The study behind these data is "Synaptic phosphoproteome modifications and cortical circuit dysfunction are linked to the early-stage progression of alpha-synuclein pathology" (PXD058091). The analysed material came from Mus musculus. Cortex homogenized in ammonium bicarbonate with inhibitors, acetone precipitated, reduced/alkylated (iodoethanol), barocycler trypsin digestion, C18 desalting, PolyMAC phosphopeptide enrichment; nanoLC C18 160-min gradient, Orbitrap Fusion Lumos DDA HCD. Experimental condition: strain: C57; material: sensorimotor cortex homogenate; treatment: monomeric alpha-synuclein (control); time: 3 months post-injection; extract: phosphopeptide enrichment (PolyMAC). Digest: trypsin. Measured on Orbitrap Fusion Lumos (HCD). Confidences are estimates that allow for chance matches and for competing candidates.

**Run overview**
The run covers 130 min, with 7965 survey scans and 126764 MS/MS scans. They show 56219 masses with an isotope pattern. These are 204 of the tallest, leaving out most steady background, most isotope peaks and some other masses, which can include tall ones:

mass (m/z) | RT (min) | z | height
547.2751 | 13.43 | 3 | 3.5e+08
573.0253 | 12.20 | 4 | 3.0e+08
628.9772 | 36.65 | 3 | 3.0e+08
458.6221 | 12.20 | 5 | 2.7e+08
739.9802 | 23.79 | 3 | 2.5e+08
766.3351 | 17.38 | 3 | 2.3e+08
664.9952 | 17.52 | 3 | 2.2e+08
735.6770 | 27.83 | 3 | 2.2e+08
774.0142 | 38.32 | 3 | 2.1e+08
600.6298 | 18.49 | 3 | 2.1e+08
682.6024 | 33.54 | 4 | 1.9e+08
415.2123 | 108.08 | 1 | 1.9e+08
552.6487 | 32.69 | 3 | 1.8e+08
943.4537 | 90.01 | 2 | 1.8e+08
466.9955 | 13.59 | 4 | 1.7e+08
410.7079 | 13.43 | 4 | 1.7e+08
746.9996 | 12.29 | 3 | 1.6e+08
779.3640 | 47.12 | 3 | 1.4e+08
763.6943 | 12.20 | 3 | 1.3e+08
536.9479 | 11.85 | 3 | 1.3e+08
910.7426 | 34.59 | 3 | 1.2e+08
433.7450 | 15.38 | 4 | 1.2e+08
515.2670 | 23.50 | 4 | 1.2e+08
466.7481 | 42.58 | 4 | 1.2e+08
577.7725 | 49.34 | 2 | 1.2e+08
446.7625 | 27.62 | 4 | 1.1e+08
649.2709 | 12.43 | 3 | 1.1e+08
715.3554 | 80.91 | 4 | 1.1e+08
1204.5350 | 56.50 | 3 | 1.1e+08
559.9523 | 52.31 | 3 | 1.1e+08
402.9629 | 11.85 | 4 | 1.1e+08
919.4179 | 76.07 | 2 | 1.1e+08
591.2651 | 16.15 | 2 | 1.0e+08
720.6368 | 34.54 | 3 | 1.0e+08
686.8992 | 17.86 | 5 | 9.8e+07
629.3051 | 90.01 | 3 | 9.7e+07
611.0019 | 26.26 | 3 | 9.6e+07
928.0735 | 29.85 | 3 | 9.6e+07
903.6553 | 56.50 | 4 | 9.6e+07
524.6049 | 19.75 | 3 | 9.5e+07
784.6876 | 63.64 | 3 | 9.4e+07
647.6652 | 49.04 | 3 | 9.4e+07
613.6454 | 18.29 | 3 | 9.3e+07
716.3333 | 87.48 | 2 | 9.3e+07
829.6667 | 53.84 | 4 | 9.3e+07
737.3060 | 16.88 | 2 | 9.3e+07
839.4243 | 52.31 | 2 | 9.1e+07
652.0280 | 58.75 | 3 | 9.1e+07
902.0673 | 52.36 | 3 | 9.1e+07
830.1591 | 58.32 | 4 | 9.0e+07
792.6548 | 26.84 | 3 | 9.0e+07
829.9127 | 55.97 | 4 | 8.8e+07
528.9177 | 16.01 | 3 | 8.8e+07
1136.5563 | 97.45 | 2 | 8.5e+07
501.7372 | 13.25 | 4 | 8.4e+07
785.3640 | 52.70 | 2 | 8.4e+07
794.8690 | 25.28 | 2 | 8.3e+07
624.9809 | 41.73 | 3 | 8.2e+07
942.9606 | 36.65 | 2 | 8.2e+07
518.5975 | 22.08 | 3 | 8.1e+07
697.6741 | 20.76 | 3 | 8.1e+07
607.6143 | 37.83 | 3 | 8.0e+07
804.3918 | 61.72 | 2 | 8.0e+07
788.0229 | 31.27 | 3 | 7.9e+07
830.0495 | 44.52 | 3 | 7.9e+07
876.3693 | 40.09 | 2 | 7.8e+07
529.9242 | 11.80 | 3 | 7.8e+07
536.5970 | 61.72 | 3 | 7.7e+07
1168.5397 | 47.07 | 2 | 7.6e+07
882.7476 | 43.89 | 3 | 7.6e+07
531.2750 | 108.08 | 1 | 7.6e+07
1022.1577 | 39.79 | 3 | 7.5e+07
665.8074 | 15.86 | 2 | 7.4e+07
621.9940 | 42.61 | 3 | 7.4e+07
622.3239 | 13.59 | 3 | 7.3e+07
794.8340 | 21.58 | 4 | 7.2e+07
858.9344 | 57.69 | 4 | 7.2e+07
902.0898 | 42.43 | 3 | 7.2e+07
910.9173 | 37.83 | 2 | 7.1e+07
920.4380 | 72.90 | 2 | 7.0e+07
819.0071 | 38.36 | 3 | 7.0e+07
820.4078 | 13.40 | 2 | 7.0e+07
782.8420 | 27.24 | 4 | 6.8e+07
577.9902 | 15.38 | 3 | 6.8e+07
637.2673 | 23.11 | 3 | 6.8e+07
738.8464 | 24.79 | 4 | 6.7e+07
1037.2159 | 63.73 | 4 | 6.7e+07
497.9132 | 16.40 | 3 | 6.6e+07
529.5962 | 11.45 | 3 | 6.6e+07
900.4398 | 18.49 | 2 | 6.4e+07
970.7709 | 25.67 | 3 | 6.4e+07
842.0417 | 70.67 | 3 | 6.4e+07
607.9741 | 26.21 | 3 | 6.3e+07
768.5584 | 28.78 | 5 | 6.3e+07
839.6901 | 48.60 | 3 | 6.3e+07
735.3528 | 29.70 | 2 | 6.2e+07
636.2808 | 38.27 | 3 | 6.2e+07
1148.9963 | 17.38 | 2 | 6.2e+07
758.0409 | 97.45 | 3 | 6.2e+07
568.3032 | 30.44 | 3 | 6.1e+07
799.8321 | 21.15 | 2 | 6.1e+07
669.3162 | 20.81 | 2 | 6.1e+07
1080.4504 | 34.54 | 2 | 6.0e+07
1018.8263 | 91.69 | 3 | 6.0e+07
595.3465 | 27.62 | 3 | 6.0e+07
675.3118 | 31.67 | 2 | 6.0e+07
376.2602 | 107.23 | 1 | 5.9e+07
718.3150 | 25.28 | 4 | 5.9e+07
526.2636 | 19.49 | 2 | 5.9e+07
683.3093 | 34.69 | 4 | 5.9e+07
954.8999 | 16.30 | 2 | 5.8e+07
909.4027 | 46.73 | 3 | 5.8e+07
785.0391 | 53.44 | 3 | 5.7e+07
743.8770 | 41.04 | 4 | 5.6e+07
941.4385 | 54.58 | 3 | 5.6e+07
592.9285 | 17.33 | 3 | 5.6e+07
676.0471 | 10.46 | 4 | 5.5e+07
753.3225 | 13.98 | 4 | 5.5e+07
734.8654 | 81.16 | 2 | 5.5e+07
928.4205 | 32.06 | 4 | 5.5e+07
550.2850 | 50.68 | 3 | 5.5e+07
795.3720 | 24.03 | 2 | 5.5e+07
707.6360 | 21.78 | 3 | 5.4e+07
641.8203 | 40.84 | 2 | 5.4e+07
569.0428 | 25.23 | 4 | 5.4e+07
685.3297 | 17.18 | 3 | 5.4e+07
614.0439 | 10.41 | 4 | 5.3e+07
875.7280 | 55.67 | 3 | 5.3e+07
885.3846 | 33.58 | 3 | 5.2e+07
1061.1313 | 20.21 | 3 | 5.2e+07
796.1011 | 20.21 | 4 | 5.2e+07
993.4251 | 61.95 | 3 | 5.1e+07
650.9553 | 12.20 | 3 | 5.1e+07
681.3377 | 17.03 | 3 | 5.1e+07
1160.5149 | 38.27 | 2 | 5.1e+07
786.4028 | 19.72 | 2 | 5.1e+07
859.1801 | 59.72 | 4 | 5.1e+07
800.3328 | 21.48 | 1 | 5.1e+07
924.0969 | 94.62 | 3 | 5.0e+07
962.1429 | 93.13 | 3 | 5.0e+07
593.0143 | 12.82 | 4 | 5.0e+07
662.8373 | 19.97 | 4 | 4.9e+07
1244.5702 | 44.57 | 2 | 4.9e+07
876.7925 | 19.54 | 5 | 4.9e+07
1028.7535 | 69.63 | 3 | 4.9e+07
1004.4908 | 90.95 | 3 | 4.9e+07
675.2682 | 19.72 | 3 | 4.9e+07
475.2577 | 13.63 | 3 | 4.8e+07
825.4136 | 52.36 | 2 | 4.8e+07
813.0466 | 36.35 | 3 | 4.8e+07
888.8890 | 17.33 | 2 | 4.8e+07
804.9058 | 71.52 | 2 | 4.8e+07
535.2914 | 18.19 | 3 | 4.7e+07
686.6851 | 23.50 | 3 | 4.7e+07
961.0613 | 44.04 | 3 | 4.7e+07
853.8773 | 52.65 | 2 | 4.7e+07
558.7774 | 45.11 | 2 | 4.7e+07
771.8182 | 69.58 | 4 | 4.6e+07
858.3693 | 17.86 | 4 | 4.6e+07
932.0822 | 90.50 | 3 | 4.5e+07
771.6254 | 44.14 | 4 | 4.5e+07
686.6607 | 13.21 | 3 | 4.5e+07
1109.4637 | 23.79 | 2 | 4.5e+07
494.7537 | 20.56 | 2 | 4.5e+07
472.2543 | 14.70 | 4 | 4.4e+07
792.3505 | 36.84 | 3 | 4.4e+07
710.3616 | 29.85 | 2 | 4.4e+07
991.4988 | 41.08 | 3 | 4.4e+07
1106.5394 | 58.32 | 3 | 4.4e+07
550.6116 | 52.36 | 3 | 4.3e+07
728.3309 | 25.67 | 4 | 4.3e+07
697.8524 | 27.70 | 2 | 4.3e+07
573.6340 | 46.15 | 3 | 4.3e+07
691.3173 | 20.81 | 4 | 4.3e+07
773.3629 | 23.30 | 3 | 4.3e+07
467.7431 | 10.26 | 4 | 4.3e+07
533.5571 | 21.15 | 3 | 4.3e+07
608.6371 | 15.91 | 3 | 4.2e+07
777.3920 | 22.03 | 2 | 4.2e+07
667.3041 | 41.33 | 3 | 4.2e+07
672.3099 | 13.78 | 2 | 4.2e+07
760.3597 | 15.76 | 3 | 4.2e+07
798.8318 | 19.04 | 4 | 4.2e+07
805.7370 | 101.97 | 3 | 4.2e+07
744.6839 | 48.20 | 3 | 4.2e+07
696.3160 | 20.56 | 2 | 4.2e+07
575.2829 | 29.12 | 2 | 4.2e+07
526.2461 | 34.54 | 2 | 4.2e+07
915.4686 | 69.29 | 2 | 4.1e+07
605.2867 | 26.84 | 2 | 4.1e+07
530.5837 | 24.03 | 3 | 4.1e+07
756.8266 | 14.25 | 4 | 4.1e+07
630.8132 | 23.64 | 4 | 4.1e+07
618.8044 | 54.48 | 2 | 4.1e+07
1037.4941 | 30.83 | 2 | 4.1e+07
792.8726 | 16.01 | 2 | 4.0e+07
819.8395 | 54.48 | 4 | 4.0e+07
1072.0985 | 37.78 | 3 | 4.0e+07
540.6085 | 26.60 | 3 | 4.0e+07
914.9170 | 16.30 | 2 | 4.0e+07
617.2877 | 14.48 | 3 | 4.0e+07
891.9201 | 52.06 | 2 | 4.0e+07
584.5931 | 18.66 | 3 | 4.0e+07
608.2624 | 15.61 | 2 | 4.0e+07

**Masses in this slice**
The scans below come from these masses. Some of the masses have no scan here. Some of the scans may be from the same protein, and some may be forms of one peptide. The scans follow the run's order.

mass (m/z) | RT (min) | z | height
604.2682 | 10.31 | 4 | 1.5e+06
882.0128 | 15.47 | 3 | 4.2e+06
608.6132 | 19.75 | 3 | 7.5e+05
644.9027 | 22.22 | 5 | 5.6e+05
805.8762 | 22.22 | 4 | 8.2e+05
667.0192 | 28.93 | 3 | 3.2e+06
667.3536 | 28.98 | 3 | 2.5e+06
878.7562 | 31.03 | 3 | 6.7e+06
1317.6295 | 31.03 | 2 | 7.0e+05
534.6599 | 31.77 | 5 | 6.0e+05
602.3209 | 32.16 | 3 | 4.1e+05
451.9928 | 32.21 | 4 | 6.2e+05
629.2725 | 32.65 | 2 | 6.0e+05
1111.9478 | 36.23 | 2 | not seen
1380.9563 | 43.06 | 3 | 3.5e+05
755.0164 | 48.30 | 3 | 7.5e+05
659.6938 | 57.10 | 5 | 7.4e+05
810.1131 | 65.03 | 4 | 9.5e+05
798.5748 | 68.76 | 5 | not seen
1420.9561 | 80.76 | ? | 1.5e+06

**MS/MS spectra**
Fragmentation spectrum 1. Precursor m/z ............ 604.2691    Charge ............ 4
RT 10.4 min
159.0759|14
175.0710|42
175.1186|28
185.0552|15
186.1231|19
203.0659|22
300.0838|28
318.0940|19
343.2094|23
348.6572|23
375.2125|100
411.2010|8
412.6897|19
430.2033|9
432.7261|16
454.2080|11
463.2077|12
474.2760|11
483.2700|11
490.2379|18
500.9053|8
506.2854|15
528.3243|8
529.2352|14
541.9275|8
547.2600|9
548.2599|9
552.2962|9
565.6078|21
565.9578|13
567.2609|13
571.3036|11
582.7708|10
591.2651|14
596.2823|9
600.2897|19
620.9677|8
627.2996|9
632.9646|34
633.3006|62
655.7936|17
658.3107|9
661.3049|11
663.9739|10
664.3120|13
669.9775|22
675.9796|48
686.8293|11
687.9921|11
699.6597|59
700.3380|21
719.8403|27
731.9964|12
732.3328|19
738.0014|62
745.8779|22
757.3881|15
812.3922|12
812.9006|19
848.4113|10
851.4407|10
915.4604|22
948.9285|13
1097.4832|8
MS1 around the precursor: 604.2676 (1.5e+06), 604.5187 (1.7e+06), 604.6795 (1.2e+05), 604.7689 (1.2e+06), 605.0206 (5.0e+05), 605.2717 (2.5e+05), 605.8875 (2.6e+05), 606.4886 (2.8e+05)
Candidate: DSDAESDAGKKESDDDSRPPHR [near certain]
Assignments: 175.07 [a2], 175.12 [y1], 185.06 [b2-H2O], 186.12 [int. GK], 203.07 [b2], 300.08 [b3-H2O], 318.09 [b3], 375.21 [y6 2+], 432.73 [y7 2+], 490.24 [y8 2+], 506.29 [y4], 541.93 [y14 3+], 565.61 [y15 3+], 591.27 [y10 2+], 632.96 [y17 3+], 633.30 [y17 3+ isotope], 655.79 [y11 2+], 675.98 [y18 3+], 699.66 [y19 3+], 719.84 [y12 2+], 738.00 [y20 3+], 812.39 [y14 2+], 812.90 [y14 2+ isotope], 948.93 [y17 2+], 1097.48 [y20-H2O 2+]

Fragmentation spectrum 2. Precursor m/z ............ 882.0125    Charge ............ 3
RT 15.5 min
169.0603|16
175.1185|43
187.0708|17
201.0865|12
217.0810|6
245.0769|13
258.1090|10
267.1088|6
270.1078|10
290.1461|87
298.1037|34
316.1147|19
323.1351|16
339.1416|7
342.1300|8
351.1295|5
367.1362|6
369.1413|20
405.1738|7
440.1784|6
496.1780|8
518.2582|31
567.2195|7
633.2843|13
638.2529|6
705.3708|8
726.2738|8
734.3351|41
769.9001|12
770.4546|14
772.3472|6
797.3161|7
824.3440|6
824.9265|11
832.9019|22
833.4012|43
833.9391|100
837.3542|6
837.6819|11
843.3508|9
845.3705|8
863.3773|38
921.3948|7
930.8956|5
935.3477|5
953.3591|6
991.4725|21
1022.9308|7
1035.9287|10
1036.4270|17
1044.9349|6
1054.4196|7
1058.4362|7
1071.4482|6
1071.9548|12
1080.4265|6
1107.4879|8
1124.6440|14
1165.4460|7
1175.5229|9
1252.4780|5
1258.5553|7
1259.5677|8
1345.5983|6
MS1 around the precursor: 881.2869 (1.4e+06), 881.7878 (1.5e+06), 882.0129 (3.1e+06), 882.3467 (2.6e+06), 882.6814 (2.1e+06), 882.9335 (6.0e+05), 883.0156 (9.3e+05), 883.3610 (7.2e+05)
Candidate: EGEAAGGDHETESTS[Phospho]DKETDIDDR [likely] or EGEAAGGDHETES[Phospho]TSDKETDIDDR [long shot] or EGEAAGGDHETEST[Phospho]SDKETDIDDR [long shot]
The doubt is over which residue is modified.
Assignments (best match): 169.06 [b2-H2O], 175.12 [y1], 187.07 [b2], 201.09 [int. EA], 217.08 [int. ES], 258.11 [int. GEA], 267.11 [int. HE], 290.15 [y2], 298.10 [b3-H2O], 316.11 [b3], 367.14 [int. GGDH], 369.14 [b4-H2O], 405.17 [y3], 440.18 [b5-H2O], 518.26 [y4], 633.28 [y5], 734.34 [y6], 845.37 [y7-H2O], 863.38 [y7], 935.35 [b10-H2O], 953.36 [b10], 991.47 [y8], 1044.93 [y19-H3PO4 2+], 1054.42 [b11], 1071.45 [b21-H3PO4 2+], 1071.95 [b21-H3PO4 2+ isotope], 1165.45 [b12-H2O], 1175.52 [y10-H3PO4], 1252.48 [b13-H2O]

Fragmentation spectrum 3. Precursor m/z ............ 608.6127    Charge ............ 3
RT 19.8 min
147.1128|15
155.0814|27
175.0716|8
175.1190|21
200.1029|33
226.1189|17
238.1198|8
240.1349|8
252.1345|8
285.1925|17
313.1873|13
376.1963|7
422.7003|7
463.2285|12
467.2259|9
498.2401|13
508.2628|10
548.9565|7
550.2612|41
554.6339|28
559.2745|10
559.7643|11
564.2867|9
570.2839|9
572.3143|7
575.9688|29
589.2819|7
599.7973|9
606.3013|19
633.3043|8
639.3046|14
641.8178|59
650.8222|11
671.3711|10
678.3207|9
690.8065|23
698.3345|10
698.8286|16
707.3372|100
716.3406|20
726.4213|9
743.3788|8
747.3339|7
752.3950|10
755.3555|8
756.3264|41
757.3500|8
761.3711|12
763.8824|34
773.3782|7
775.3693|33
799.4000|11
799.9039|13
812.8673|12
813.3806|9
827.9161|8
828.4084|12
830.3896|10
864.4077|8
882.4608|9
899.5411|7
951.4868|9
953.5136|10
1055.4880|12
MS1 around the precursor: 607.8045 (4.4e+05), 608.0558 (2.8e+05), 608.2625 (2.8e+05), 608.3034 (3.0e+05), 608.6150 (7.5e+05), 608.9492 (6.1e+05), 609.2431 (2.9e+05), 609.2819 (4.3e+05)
Candidate: AGALMARPNS[Phospho]PQSSGSGR [near certain]
Assignments: 175.07 [int. SS], 175.12 [y1], 200.10 [b3], 226.12 [int. PQ], 285.19 [a4], 313.19 [b4], 376.20 [y4], 422.70 [y9-H3PO4 2+], 463.23 [y5], 550.26 [y6], 606.30 [y12-H3PO4 2+], 641.82 [y13-H3PO4 2+], 671.37 [b7], 678.32 [y7], 690.81 [y13 2+], 707.34 [y14-H3PO4 2+], 756.33 [y14 2+], 757.35 [y8-H2O], 763.88 [y15-H3PO4 2+], 775.37 [y8], 799.40 [y16-H3PO4 2+], 799.90 [y16-H3PO4 2+ isotope], 812.87 [y15 2+], 827.92 [y17-H3PO4 2+], 882.46 [b9], 951.49 [b10-H3PO4], 1055.49 [y11-H3PO4]

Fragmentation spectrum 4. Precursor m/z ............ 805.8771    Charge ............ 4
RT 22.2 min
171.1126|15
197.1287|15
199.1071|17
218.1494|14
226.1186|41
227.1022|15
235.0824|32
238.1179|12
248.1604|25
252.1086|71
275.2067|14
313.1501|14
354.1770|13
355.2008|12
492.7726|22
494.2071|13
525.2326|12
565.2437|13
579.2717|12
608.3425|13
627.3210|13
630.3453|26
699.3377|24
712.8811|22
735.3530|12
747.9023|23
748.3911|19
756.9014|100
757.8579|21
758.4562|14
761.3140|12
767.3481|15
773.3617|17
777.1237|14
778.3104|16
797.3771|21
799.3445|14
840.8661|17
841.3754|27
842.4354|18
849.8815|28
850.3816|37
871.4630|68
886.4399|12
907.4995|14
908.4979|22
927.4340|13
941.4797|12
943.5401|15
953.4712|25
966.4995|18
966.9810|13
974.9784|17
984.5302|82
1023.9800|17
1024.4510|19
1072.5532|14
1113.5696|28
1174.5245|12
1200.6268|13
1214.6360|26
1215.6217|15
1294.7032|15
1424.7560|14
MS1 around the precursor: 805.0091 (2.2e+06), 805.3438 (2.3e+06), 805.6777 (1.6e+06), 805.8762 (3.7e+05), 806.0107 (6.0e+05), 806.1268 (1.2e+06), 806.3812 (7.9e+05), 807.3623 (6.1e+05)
Candidate: TPNHDGGKHTEPNETT[Phospho]PLTEPEKGPVETK [toss-up] or TPNHDGGKHTEPNET[Phospho]TPLTEPEKGPVETK [long shot]
The doubt is over which residue is modified.
Assignments (best match): 171.11 [a2], 199.11 [b2], 248.16 [y2], 313.15 [b3], 492.77 [y9 2+], 565.24 [b5], 608.34 [int. PEKGPV], 630.35 [y6], 712.88 [y13 2+], 799.34 [b15-H2O 2+], 849.88 [b16-H3PO4 2+], 850.38 [b16-H3PO4 2+ isotope], 974.98 [y18-H3PO4 2+], 984.53 [y9], 1023.98 [y18 2+], 1113.57 [y10], 1174.52 [b11], 1214.64 [y11], 1424.76 [y13]

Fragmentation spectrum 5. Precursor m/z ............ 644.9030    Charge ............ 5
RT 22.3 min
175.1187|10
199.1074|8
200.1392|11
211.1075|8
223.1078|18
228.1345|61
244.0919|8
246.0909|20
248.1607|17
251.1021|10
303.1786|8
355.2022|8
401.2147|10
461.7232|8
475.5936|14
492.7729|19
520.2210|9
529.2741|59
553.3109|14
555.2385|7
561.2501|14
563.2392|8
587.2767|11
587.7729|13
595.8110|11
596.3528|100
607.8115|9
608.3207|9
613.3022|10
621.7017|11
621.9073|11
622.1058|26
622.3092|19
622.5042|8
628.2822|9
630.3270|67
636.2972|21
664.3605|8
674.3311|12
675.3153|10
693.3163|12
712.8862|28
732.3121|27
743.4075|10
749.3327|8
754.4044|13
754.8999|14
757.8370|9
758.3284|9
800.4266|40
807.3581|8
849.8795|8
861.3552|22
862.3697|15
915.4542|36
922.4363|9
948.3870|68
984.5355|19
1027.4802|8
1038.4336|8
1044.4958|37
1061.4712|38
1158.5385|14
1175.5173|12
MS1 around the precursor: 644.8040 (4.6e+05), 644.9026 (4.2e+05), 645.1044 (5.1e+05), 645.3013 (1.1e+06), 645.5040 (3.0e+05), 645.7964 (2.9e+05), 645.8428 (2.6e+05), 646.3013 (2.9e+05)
Candidate: TPNHDGGKHTEPNETT[Phospho]PLTEPEKGPVETK [very likely]
Assignments: 199.11 [b2], 248.16 [y2], 475.59 [y13 3+], 492.77 [y9 2+], 587.77 [b11 2+], 607.81 [y11 2+], 636.30 [b12 2+], 664.36 [y12 2+], 693.32 [b13 2+], 712.89 [y13 2+], 754.40 [y14-H3PO4 2+], 754.90 [y14-H3PO4 2+ isotope], 757.84 [b14 2+], 849.88 [b16-H3PO4 2+], 984.54 [y9], 1027.48 [b10-H2O]
Likely co-fragmented peptide: INISEGNC[Carbamidomethyl]PER (2+, m/z 644.80): 175.12 [y1], 228.13 [b2], 401.21 [y3], 561.25 [y4], 732.31 [y6], 861.36 [y7], 948.39 [y8], 1061.47 [y9], 1175.52 [y10]

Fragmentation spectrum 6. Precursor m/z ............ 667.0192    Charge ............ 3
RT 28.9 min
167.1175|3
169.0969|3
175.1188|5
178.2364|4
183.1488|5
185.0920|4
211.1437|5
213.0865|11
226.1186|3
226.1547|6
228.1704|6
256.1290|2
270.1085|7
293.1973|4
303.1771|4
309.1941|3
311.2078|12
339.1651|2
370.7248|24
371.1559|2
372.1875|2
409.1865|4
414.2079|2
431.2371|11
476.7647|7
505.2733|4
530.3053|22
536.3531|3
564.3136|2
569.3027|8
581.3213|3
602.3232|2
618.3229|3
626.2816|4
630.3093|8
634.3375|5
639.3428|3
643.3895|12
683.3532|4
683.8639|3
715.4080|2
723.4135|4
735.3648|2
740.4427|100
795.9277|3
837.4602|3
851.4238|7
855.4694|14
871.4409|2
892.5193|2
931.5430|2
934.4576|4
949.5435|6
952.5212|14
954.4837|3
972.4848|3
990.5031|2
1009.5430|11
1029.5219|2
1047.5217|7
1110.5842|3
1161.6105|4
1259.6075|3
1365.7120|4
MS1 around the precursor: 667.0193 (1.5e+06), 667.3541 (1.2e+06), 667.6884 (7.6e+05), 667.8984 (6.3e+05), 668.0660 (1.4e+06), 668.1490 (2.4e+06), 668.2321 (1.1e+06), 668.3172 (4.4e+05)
Candidate: KVT[Phospho]PKPASTGPDPLVQQR [near certain]
Assignments: 169.10 [int. PA], 175.12 [y1], 185.09 [int. PD-CO], 211.14 [b2-NH3], 213.09 [int. PD], 226.15 [int. PK], 228.17 [b2], 256.13 [int. PAS], 270.11 [int. GPD], 303.18 [y2], 311.21 [b3-H3PO4], 370.72 [y6 2+], 371.16 [int. TGPD], 409.19 [b3], 414.21 [y3-NH3], 431.24 [y3], 476.76 [y8 2+], 505.27 [y9 2+], 530.31 [y4], 536.35 [b5-H3PO4], 581.32 [b12-H3PO4 2+], 630.31 [b12 2+], 634.34 [b5], 643.39 [y5], 683.35 [y13 2+], 723.41 [y6-NH3], 735.36 [b14 2+], 740.44 [y6], 795.93 [y15 2+], 837.46 [y7-H2O], 855.47 [y7], 871.44 [b8-H2O], 892.52 [b9-H3PO4], 949.54 [b10-H3PO4], 952.52 [y8], 972.48 [b9-H2O], 990.50 [b9], 1009.54 [y9], 1029.52 [b10-H2O], 1047.52 [b10], 1110.58 [y10], 1259.61 [b12], 1365.71 [y13]

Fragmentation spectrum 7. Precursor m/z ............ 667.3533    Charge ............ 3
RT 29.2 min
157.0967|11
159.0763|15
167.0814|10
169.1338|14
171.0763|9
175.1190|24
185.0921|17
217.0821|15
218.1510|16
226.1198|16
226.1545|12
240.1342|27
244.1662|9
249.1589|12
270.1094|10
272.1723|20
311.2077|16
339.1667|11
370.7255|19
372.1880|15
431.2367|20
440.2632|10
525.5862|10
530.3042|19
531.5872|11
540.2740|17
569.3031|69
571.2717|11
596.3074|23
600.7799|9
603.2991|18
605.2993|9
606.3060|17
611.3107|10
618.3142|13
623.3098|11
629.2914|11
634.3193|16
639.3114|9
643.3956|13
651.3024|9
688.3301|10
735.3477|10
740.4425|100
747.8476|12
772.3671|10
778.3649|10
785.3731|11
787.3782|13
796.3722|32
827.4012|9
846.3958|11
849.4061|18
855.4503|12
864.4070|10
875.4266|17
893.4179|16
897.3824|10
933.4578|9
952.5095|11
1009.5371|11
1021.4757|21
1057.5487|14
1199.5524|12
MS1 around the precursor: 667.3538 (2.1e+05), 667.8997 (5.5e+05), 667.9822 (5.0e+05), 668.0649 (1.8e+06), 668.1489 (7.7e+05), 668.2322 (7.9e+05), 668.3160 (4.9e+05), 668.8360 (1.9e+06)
Candidate: KVT[Phospho]PKPASTGPDPLVQQR as its M+1 isotope [likely] or KVTPKPAS[Phospho]TGPDPLVQQR as its M+1 isotope [long shot] or KVTPKPAST[Phospho]GPDPLVQQR as its M+1 isotope [long shot]
The doubt is over which residue is modified.
Assignments (best match): 175.12 [y1], 270.11 [int. GPD], 311.21 [b3-H3PO4], 370.73 [y6 2+], 431.24 [y3], 530.30 [y4], 643.40 [y5], 740.44 [y6], 952.51 [y8], 1009.54 [y9]

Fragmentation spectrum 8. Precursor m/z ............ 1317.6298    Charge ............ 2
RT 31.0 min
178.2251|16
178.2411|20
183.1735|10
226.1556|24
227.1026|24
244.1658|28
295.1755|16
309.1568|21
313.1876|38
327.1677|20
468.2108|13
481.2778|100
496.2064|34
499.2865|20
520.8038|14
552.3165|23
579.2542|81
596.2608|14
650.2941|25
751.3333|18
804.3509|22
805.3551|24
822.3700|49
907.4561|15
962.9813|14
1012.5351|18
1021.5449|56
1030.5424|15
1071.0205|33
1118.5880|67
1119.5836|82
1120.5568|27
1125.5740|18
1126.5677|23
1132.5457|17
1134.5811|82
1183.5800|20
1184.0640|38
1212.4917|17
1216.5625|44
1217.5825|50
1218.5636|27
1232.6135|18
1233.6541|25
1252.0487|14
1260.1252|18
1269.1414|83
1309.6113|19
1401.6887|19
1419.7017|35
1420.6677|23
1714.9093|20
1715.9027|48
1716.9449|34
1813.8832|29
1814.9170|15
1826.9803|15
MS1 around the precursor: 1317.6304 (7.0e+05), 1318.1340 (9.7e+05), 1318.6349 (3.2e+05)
Candidate: GPDPEPTQPGTVKNPPEAATAPAS[Phospho]PK [very likely]
Assignments: 226.16 [y2-H2O], 244.17 [y2], 309.16 [int. NPP], 313.19 [y3-H3PO4], 327.17 [int. PTQ], 468.21 [a5], 481.28 [y5-H3PO4], 496.21 [b5], 552.32 [y6-H3PO4], 579.25 [y5], 650.29 [y6], 751.33 [y7], 804.35 [b8-H2O], 805.36 [y8-NH3], 822.37 [b8], 1021.54 [y11-H3PO4], 1118.59 [y12-H3PO4], 1119.58 [y12-H3PO4 isotope], 1216.56 [y12], 1232.61 [y13-H3PO4], 1401.69 [b14-NH3], 1714.91 [y18-H3PO4]

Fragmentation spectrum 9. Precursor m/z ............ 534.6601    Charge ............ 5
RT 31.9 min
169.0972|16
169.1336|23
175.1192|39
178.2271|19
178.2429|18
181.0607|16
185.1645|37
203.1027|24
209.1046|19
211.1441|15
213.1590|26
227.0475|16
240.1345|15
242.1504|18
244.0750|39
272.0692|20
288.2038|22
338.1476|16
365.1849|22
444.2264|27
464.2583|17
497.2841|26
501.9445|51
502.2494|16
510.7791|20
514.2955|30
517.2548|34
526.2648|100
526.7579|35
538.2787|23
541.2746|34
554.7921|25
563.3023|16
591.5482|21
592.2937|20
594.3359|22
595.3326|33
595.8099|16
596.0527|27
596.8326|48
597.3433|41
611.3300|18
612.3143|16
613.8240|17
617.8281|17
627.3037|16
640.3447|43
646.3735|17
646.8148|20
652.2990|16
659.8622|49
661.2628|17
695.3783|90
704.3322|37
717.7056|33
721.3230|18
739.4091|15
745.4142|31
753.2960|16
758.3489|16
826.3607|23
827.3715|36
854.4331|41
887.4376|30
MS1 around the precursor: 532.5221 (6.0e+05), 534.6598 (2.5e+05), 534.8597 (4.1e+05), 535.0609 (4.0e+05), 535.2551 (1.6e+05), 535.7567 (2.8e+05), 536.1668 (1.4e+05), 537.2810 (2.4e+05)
Candidate: EC[Carbamidomethyl]TEGEHAEHPTVPLKDVVEQHK [very likely]
Assignments: 272.07 [b2-H2O], 497.28 [y13 3+], 541.27 [y4], 596.83 [y10 2+], 640.34 [y5], 646.37 [y11 2+], 739.41 [y6], 745.41 [y13 2+], 854.43 [y7]

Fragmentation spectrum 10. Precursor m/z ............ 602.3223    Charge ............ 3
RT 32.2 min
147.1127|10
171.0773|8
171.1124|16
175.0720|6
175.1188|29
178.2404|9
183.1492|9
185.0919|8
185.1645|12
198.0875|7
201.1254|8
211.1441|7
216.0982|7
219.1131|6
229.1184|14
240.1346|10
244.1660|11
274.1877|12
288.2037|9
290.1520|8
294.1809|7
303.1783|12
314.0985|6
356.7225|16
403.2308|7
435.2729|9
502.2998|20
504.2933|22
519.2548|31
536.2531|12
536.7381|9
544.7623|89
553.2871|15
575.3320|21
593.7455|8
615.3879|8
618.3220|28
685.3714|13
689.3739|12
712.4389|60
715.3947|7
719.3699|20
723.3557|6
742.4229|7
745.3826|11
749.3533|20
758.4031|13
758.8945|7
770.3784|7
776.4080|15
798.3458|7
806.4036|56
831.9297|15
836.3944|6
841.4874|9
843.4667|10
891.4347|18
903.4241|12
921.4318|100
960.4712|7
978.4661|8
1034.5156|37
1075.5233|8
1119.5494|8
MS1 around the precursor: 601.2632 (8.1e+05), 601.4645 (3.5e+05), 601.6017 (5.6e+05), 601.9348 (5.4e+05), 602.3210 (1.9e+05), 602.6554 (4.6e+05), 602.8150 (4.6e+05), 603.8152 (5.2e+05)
Candidate: AAFSKDESKEPIVEVR [near certain]
Assignments: 175.12 [y1], 274.19 [y2], 290.15 [b3], 356.72 [y6 2+], 403.23 [y3], 502.30 [y4], 615.39 [y5], 712.44 [y6], 749.35 [b7], 758.40 [y13 2+], 831.93 [y14 2+], 836.39 [b8], 841.49 [y7], 1075.52 [b10-H2O]
Likely co-fragmented peptide: GIIDSTVSEQR (2+, m/z 602.81): 171.11 [b2], 303.18 [y2], 519.25 [y4], 618.32 [y5], 719.37 [y6], 806.40 [y7], 921.43 [y8], 1034.52 [y9]

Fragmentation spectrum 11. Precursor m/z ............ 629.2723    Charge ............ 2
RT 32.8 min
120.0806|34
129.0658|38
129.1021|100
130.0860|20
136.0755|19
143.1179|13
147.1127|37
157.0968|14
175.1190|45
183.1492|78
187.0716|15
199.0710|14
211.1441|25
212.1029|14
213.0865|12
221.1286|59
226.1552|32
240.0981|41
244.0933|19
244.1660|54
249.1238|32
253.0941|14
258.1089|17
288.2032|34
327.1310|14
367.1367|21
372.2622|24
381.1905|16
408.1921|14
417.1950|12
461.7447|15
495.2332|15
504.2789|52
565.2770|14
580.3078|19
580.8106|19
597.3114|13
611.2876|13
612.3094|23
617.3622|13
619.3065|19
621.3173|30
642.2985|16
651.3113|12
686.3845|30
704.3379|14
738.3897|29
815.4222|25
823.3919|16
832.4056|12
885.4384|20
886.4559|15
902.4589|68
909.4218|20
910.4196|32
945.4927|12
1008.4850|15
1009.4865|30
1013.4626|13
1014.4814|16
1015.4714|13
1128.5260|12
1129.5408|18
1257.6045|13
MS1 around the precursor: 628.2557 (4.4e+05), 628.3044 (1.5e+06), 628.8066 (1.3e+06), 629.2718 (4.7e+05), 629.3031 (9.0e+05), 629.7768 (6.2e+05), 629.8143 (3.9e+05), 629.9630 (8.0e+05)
Candidate: EQSES[Phospho]LSELR [very likely] or EQS[Phospho]ESLSELR [long shot]
The doubt is over which residue is modified.
Assignments (best match): 175.12 [y1], 240.10 [b2-H2O], 258.11 [b2], 288.20 [y2], 327.13 [b3-H2O], 504.28 [y4], 617.36 [y5], 686.38 [y6-H3PO4], 815.42 [y7-H3PO4], 902.46 [y8-H3PO4]

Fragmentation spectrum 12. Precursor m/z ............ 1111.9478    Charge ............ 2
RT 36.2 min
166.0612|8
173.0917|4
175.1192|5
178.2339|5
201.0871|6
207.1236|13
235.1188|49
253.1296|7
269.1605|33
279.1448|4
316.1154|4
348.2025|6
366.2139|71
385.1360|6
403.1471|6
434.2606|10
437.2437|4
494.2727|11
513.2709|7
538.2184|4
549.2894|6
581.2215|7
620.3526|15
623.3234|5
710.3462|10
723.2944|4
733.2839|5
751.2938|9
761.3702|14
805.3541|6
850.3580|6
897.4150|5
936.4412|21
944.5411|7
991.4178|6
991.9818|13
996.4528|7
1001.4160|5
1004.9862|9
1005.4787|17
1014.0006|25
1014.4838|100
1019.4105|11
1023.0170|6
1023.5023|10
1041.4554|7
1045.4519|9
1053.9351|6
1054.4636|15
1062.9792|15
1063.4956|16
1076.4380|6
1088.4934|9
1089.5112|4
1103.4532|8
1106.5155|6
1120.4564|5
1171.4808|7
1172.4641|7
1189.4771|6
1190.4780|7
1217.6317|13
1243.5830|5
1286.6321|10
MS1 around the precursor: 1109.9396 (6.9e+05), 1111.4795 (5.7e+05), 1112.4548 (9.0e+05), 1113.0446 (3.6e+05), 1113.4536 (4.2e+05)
Candidate: AEDSYTSQHTS[Phospho]PESEGAPHL [near certain]
Assignments: 173.09 [a2], 201.09 [b2], 269.16 [y2], 316.12 [b3], 348.20 [y3-H2O], 366.21 [y3], 385.14 [b4-H2O], 403.15 [b4], 437.24 [y4], 494.27 [y5], 623.32 [y6], 710.35 [y7], 936.44 [y9], 991.42 [a9], 1005.48 [y10-H3PO4], 1019.41 [b9], 1076.44 [y19 2+], 1103.45 [y10], 1106.52 [y11-H3PO4], 1120.46 [b10], 1189.48 [b11-H3PO4], 1190.48 [b11-H3PO4 isotope], 1243.58 [y12-H3PO4]

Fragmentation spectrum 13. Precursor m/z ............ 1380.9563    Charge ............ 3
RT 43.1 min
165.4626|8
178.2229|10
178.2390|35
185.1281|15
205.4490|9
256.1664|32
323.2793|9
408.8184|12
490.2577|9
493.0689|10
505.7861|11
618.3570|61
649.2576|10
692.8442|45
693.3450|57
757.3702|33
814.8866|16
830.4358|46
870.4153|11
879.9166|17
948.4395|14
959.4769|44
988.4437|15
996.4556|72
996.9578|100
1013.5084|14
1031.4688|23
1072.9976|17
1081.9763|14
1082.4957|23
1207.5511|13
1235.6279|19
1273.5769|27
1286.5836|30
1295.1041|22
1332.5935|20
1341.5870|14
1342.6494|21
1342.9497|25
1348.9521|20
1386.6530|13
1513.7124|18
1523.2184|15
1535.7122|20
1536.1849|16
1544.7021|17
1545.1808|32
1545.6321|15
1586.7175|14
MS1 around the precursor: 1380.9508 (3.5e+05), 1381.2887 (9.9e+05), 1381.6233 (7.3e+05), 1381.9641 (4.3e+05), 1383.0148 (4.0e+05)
Candidate: LAAAQGQTSQGPTQDGGALETS[Phospho]PHEDEPRGDEPDVASVSR [likely] or LAAAQGQTSQGPTQDGGALET[Phospho]SPHEDEPRGDEPDVASVSR [long shot]
The doubt is over which residue is modified.
Assignments (best match): 185.13 [b2], 256.17 [b3], 618.36 [y6], 692.84 [y13 2+], 693.35 [y13 2+ isotope], 757.37 [y14 2+], 814.89 [y15 2+], 830.44 [y8], 959.48 [y9], 996.46 [y18 2+], 996.96 [y18 2+ isotope], 1013.51 [b11], 1295.10 [y25-H3PO4 2+], 1513.71 [y14]

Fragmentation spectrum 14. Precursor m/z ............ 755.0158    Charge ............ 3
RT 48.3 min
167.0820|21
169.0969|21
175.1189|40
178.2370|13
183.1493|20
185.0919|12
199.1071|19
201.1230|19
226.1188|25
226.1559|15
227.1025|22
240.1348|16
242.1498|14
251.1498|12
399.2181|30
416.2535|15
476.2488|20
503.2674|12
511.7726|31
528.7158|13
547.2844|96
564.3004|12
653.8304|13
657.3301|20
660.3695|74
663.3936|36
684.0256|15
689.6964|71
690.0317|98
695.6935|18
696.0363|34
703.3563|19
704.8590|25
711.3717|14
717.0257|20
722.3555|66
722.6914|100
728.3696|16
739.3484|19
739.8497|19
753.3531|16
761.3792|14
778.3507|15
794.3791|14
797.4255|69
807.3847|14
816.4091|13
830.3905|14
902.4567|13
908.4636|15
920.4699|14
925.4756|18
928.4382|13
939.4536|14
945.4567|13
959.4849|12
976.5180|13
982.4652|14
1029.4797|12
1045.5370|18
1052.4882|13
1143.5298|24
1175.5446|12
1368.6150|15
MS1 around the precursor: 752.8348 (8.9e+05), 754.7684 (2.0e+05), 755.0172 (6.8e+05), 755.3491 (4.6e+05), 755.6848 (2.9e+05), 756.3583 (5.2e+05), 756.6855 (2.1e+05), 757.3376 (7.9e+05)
Candidate: GPLGLRS[Phospho]PSES[Phospho]PQHIAATER [very likely]
Assignments: 175.12 [y1], 399.22 [y7 2+], 476.25 [y4], 511.77 [y9 2+], 547.28 [y5], 660.37 [y6], 663.39 [b7-H3PO4], 722.36 [parent-H3PO4 3+], 722.69 [parent-H3PO4 3+ isotope], 753.35 [b14-H3PO4 2+], 761.38 [b7], 797.43 [y7], 908.46 [y8-NH3], 925.48 [y8], 928.44 [b9-NH3], 945.46 [b9], 976.52 [b10-H3PO4], 1143.53 [b11-H3PO4]

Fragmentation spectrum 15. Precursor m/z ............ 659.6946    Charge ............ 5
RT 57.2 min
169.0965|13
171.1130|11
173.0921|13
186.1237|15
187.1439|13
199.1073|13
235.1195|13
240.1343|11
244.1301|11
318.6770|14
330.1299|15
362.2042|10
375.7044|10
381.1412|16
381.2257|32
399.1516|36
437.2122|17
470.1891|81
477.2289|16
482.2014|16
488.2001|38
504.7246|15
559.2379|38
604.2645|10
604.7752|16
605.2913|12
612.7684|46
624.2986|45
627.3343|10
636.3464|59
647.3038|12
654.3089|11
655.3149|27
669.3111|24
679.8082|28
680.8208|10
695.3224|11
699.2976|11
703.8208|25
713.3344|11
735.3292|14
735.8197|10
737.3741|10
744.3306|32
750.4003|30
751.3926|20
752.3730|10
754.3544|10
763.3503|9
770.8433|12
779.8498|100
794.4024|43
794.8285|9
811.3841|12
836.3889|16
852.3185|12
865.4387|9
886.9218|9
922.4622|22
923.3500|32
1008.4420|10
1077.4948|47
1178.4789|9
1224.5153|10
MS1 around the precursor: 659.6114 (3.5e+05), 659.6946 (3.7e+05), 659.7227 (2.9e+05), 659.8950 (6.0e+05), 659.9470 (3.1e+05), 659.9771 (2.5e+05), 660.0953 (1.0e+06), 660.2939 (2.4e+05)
Candidate: TPSELHNDNFS[Phospho]LSTIAEGSHPNDDPSAPHK [likely]
Assignments: 171.11 [a2], 199.11 [b2], 318.68 [y6 2+], 381.23 [y3], 504.72 [b9 2+], 612.77 [b11-H3PO4 2+], 636.35 [y6], 669.31 [b12-H3PO4 2+], 679.81 [y13 2+], 735.33 [y14-H2O 2+], 735.82 [y14-NH3 2+], 744.33 [y14 2+], 763.35 [b14-H3PO4 2+], 770.84 [y15-H2O 2+], 779.85 [y15 2+], 836.39 [y16 2+], 886.92 [y17 2+], 1008.44 [b9], 1077.49 [y10], 1224.52 [b11-H3PO4]

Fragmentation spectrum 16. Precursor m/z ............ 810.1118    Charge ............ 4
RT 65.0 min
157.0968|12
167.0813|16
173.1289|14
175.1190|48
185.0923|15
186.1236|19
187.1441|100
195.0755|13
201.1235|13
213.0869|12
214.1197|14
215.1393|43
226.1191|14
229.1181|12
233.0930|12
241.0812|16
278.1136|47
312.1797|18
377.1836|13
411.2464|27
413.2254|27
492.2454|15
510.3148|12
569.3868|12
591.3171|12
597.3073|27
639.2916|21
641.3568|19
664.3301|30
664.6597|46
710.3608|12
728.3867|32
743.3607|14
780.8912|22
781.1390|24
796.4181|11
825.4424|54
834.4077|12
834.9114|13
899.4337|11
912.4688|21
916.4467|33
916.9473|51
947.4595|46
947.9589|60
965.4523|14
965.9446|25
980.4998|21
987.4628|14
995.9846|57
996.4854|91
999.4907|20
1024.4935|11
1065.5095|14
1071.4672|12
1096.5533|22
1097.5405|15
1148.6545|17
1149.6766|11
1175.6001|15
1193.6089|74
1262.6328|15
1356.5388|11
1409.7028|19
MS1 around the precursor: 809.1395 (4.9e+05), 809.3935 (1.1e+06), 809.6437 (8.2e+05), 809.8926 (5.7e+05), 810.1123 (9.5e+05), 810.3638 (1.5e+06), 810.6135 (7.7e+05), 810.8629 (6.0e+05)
Candidate: TLYNVEEEDNTPSTHFS[Phospho]PPSSPSMVVHR [near certain]
Assignments: 157.10 [int. PS-CO], 167.08 [int. PS-H2O], 175.12 [y1], 185.09 [int. PS], 186.12 [int. NV-CO], 187.14 [a2], 201.12 [int. VE-CO], 214.12 [int. NV], 215.14 [b2], 229.12 [int. VE], 278.11 [int. YN], 312.18 [y2], 377.18 [int. YNV], 411.25 [y3], 413.23 [y7 2+], 492.25 [b4], 510.31 [y4], 591.32 [b5], 597.31 [y11 2+], 641.36 [y5], 728.39 [y6], 825.44 [y7], 912.47 [y8], 916.45 [y17-H3PO4 2+], 916.95 [y17-H3PO4 2+ isotope], 999.49 [y9], 1096.55 [y10], 1175.60 [y11-H2O], 1193.61 [y11], 1262.63 [y12-H3PO4], 1409.70 [y13-H3PO4]

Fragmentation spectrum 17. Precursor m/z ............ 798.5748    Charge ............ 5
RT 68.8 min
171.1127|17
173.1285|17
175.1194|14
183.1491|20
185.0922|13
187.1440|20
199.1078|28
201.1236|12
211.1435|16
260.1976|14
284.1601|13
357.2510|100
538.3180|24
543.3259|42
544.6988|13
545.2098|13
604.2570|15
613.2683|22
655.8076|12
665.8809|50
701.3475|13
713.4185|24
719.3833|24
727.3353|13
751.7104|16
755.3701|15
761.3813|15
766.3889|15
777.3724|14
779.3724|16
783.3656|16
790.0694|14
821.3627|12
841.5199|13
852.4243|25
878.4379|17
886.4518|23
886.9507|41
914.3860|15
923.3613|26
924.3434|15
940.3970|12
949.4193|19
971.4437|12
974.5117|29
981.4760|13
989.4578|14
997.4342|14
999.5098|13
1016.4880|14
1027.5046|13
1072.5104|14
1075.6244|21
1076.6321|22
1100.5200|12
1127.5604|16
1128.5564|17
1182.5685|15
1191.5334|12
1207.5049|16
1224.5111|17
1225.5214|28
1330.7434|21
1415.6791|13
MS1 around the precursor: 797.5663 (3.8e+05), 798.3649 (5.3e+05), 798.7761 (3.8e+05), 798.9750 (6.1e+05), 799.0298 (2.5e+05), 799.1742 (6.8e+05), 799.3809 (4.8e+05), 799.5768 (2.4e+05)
Candidate: TPSELHNDNFS[Phospho]LSTIAEGSHPNDDPSAPHKIQDPLK [long shot] or TPSELHNDNFSLS[Phospho]TIAEGSHPNDDPSAPHKIQDPLK [long shot] or TPS[Phospho]ELHNDNFSLSTIAEGSHPNDDPSAPHKIQDPLK [long shot] or TPSELHNDNFSLSTIAEGS[Phospho]HPNDDPSAPHKIQDPLK [long shot]
The doubt is over which residue is modified.
Assignments (best match): 171.11 [a2], 199.11 [b2], 260.20 [y2], 357.25 [y3], 538.32 [y9 2+], 665.88 [y12 2+], 713.42 [y6], 719.38 [int. PHKIQD], 751.71 [y21 3+], 779.37 [b7], 841.52 [y7], 886.45 [y16 2+], 886.95 [y16 2+ isotope], 997.43 [b18 2+], 1075.62 [y9], 1076.63 [y9 isotope], 1330.74 [y12]

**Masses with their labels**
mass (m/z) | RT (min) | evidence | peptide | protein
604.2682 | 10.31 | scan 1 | DSDAESDAGKKESDDDSRPPHR | Mtcl3
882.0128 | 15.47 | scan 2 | EGEAAGGDHETESTS[Phospho]DKETDIDDR (site uncertain) | Cds1
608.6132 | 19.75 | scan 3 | AGALMARPNS[Phospho]PQSSGSGR | Ankrd63
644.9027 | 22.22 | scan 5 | TPNHDGGKHTEPNETT[Phospho]PLTEPEKGPVETK | a variant or close relative of Ncam1
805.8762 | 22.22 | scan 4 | TPNHDGGKHTEPNETT[Phospho]PLTEPEKGPVETK (site uncertain) | a variant or close relative of Ncam1
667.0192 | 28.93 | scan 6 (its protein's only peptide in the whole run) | KVT[Phospho]PKPASTGPDPLVQQR | Cdk5r2 (rests on one peptide)
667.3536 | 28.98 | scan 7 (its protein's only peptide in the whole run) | KVT[Phospho]PKPASTGPDPLVQQR as its M+1 isotope (site uncertain) | Cdk5r2 (rests on one peptide)
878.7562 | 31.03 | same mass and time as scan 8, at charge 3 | GPDPEPTQPGTVKNPPEAATAPAS[Phospho]PK | Ncam1
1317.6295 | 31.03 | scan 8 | GPDPEPTQPGTVKNPPEAATAPAS[Phospho]PK | Ncam1
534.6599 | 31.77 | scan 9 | EC[Carbamidomethyl]TEGEHAEHPTVPLKDVVEQHK | Trim2
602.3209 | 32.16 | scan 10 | AAFSKDESKEPIVEVR | Ncam1
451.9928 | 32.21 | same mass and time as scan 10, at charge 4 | AAFSKDESKEPIVEVR | Ncam1
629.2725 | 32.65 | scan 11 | EQSES[Phospho]LSELR (site uncertain) | Mtcl3
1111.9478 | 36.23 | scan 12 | AEDSYTSQHTS[Phospho]PESEGAPHL | Eps8l2
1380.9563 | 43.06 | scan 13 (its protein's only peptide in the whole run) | LAAAQGQTSQGPTQDGGALETS[Phospho]PHEDEPRGDEPDVASVSR (uncertain) | Efl1, if the peptide is right (rests on one peptide)
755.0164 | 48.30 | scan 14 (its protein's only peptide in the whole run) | GPLGLRS[Phospho]PSES[Phospho]PQHIAATER | Zfyve26 (rests on one peptide)
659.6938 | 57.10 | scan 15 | TPSELHNDNFS[Phospho]LSTIAEGSHPNDDPSAPHK (uncertain) | Cspg5, if the peptide is right
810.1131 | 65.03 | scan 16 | TLYNVEEEDNTPSTHFS[Phospho]PPSSPSMVVHR | Grm1
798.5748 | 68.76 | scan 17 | TPSELHNDNFS[Phospho]LSTIAEGSHPNDDPSAPHKIQDPLK (only a guess) | Cspg5, if the peptide is right
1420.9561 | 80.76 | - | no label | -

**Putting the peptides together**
- Scans 1 and 11: 2 peptides of Microtubule cross-linking factor 3 (Mtcl3, Q6NZL0). These scans cover residues 635-644 and 748-769 of its 945 residues.
- Scans 4, 5, 8 and 10: 3 peptides of Neural cell adhesion molecule 1 (Ncam1, P13595) or of its close relatives.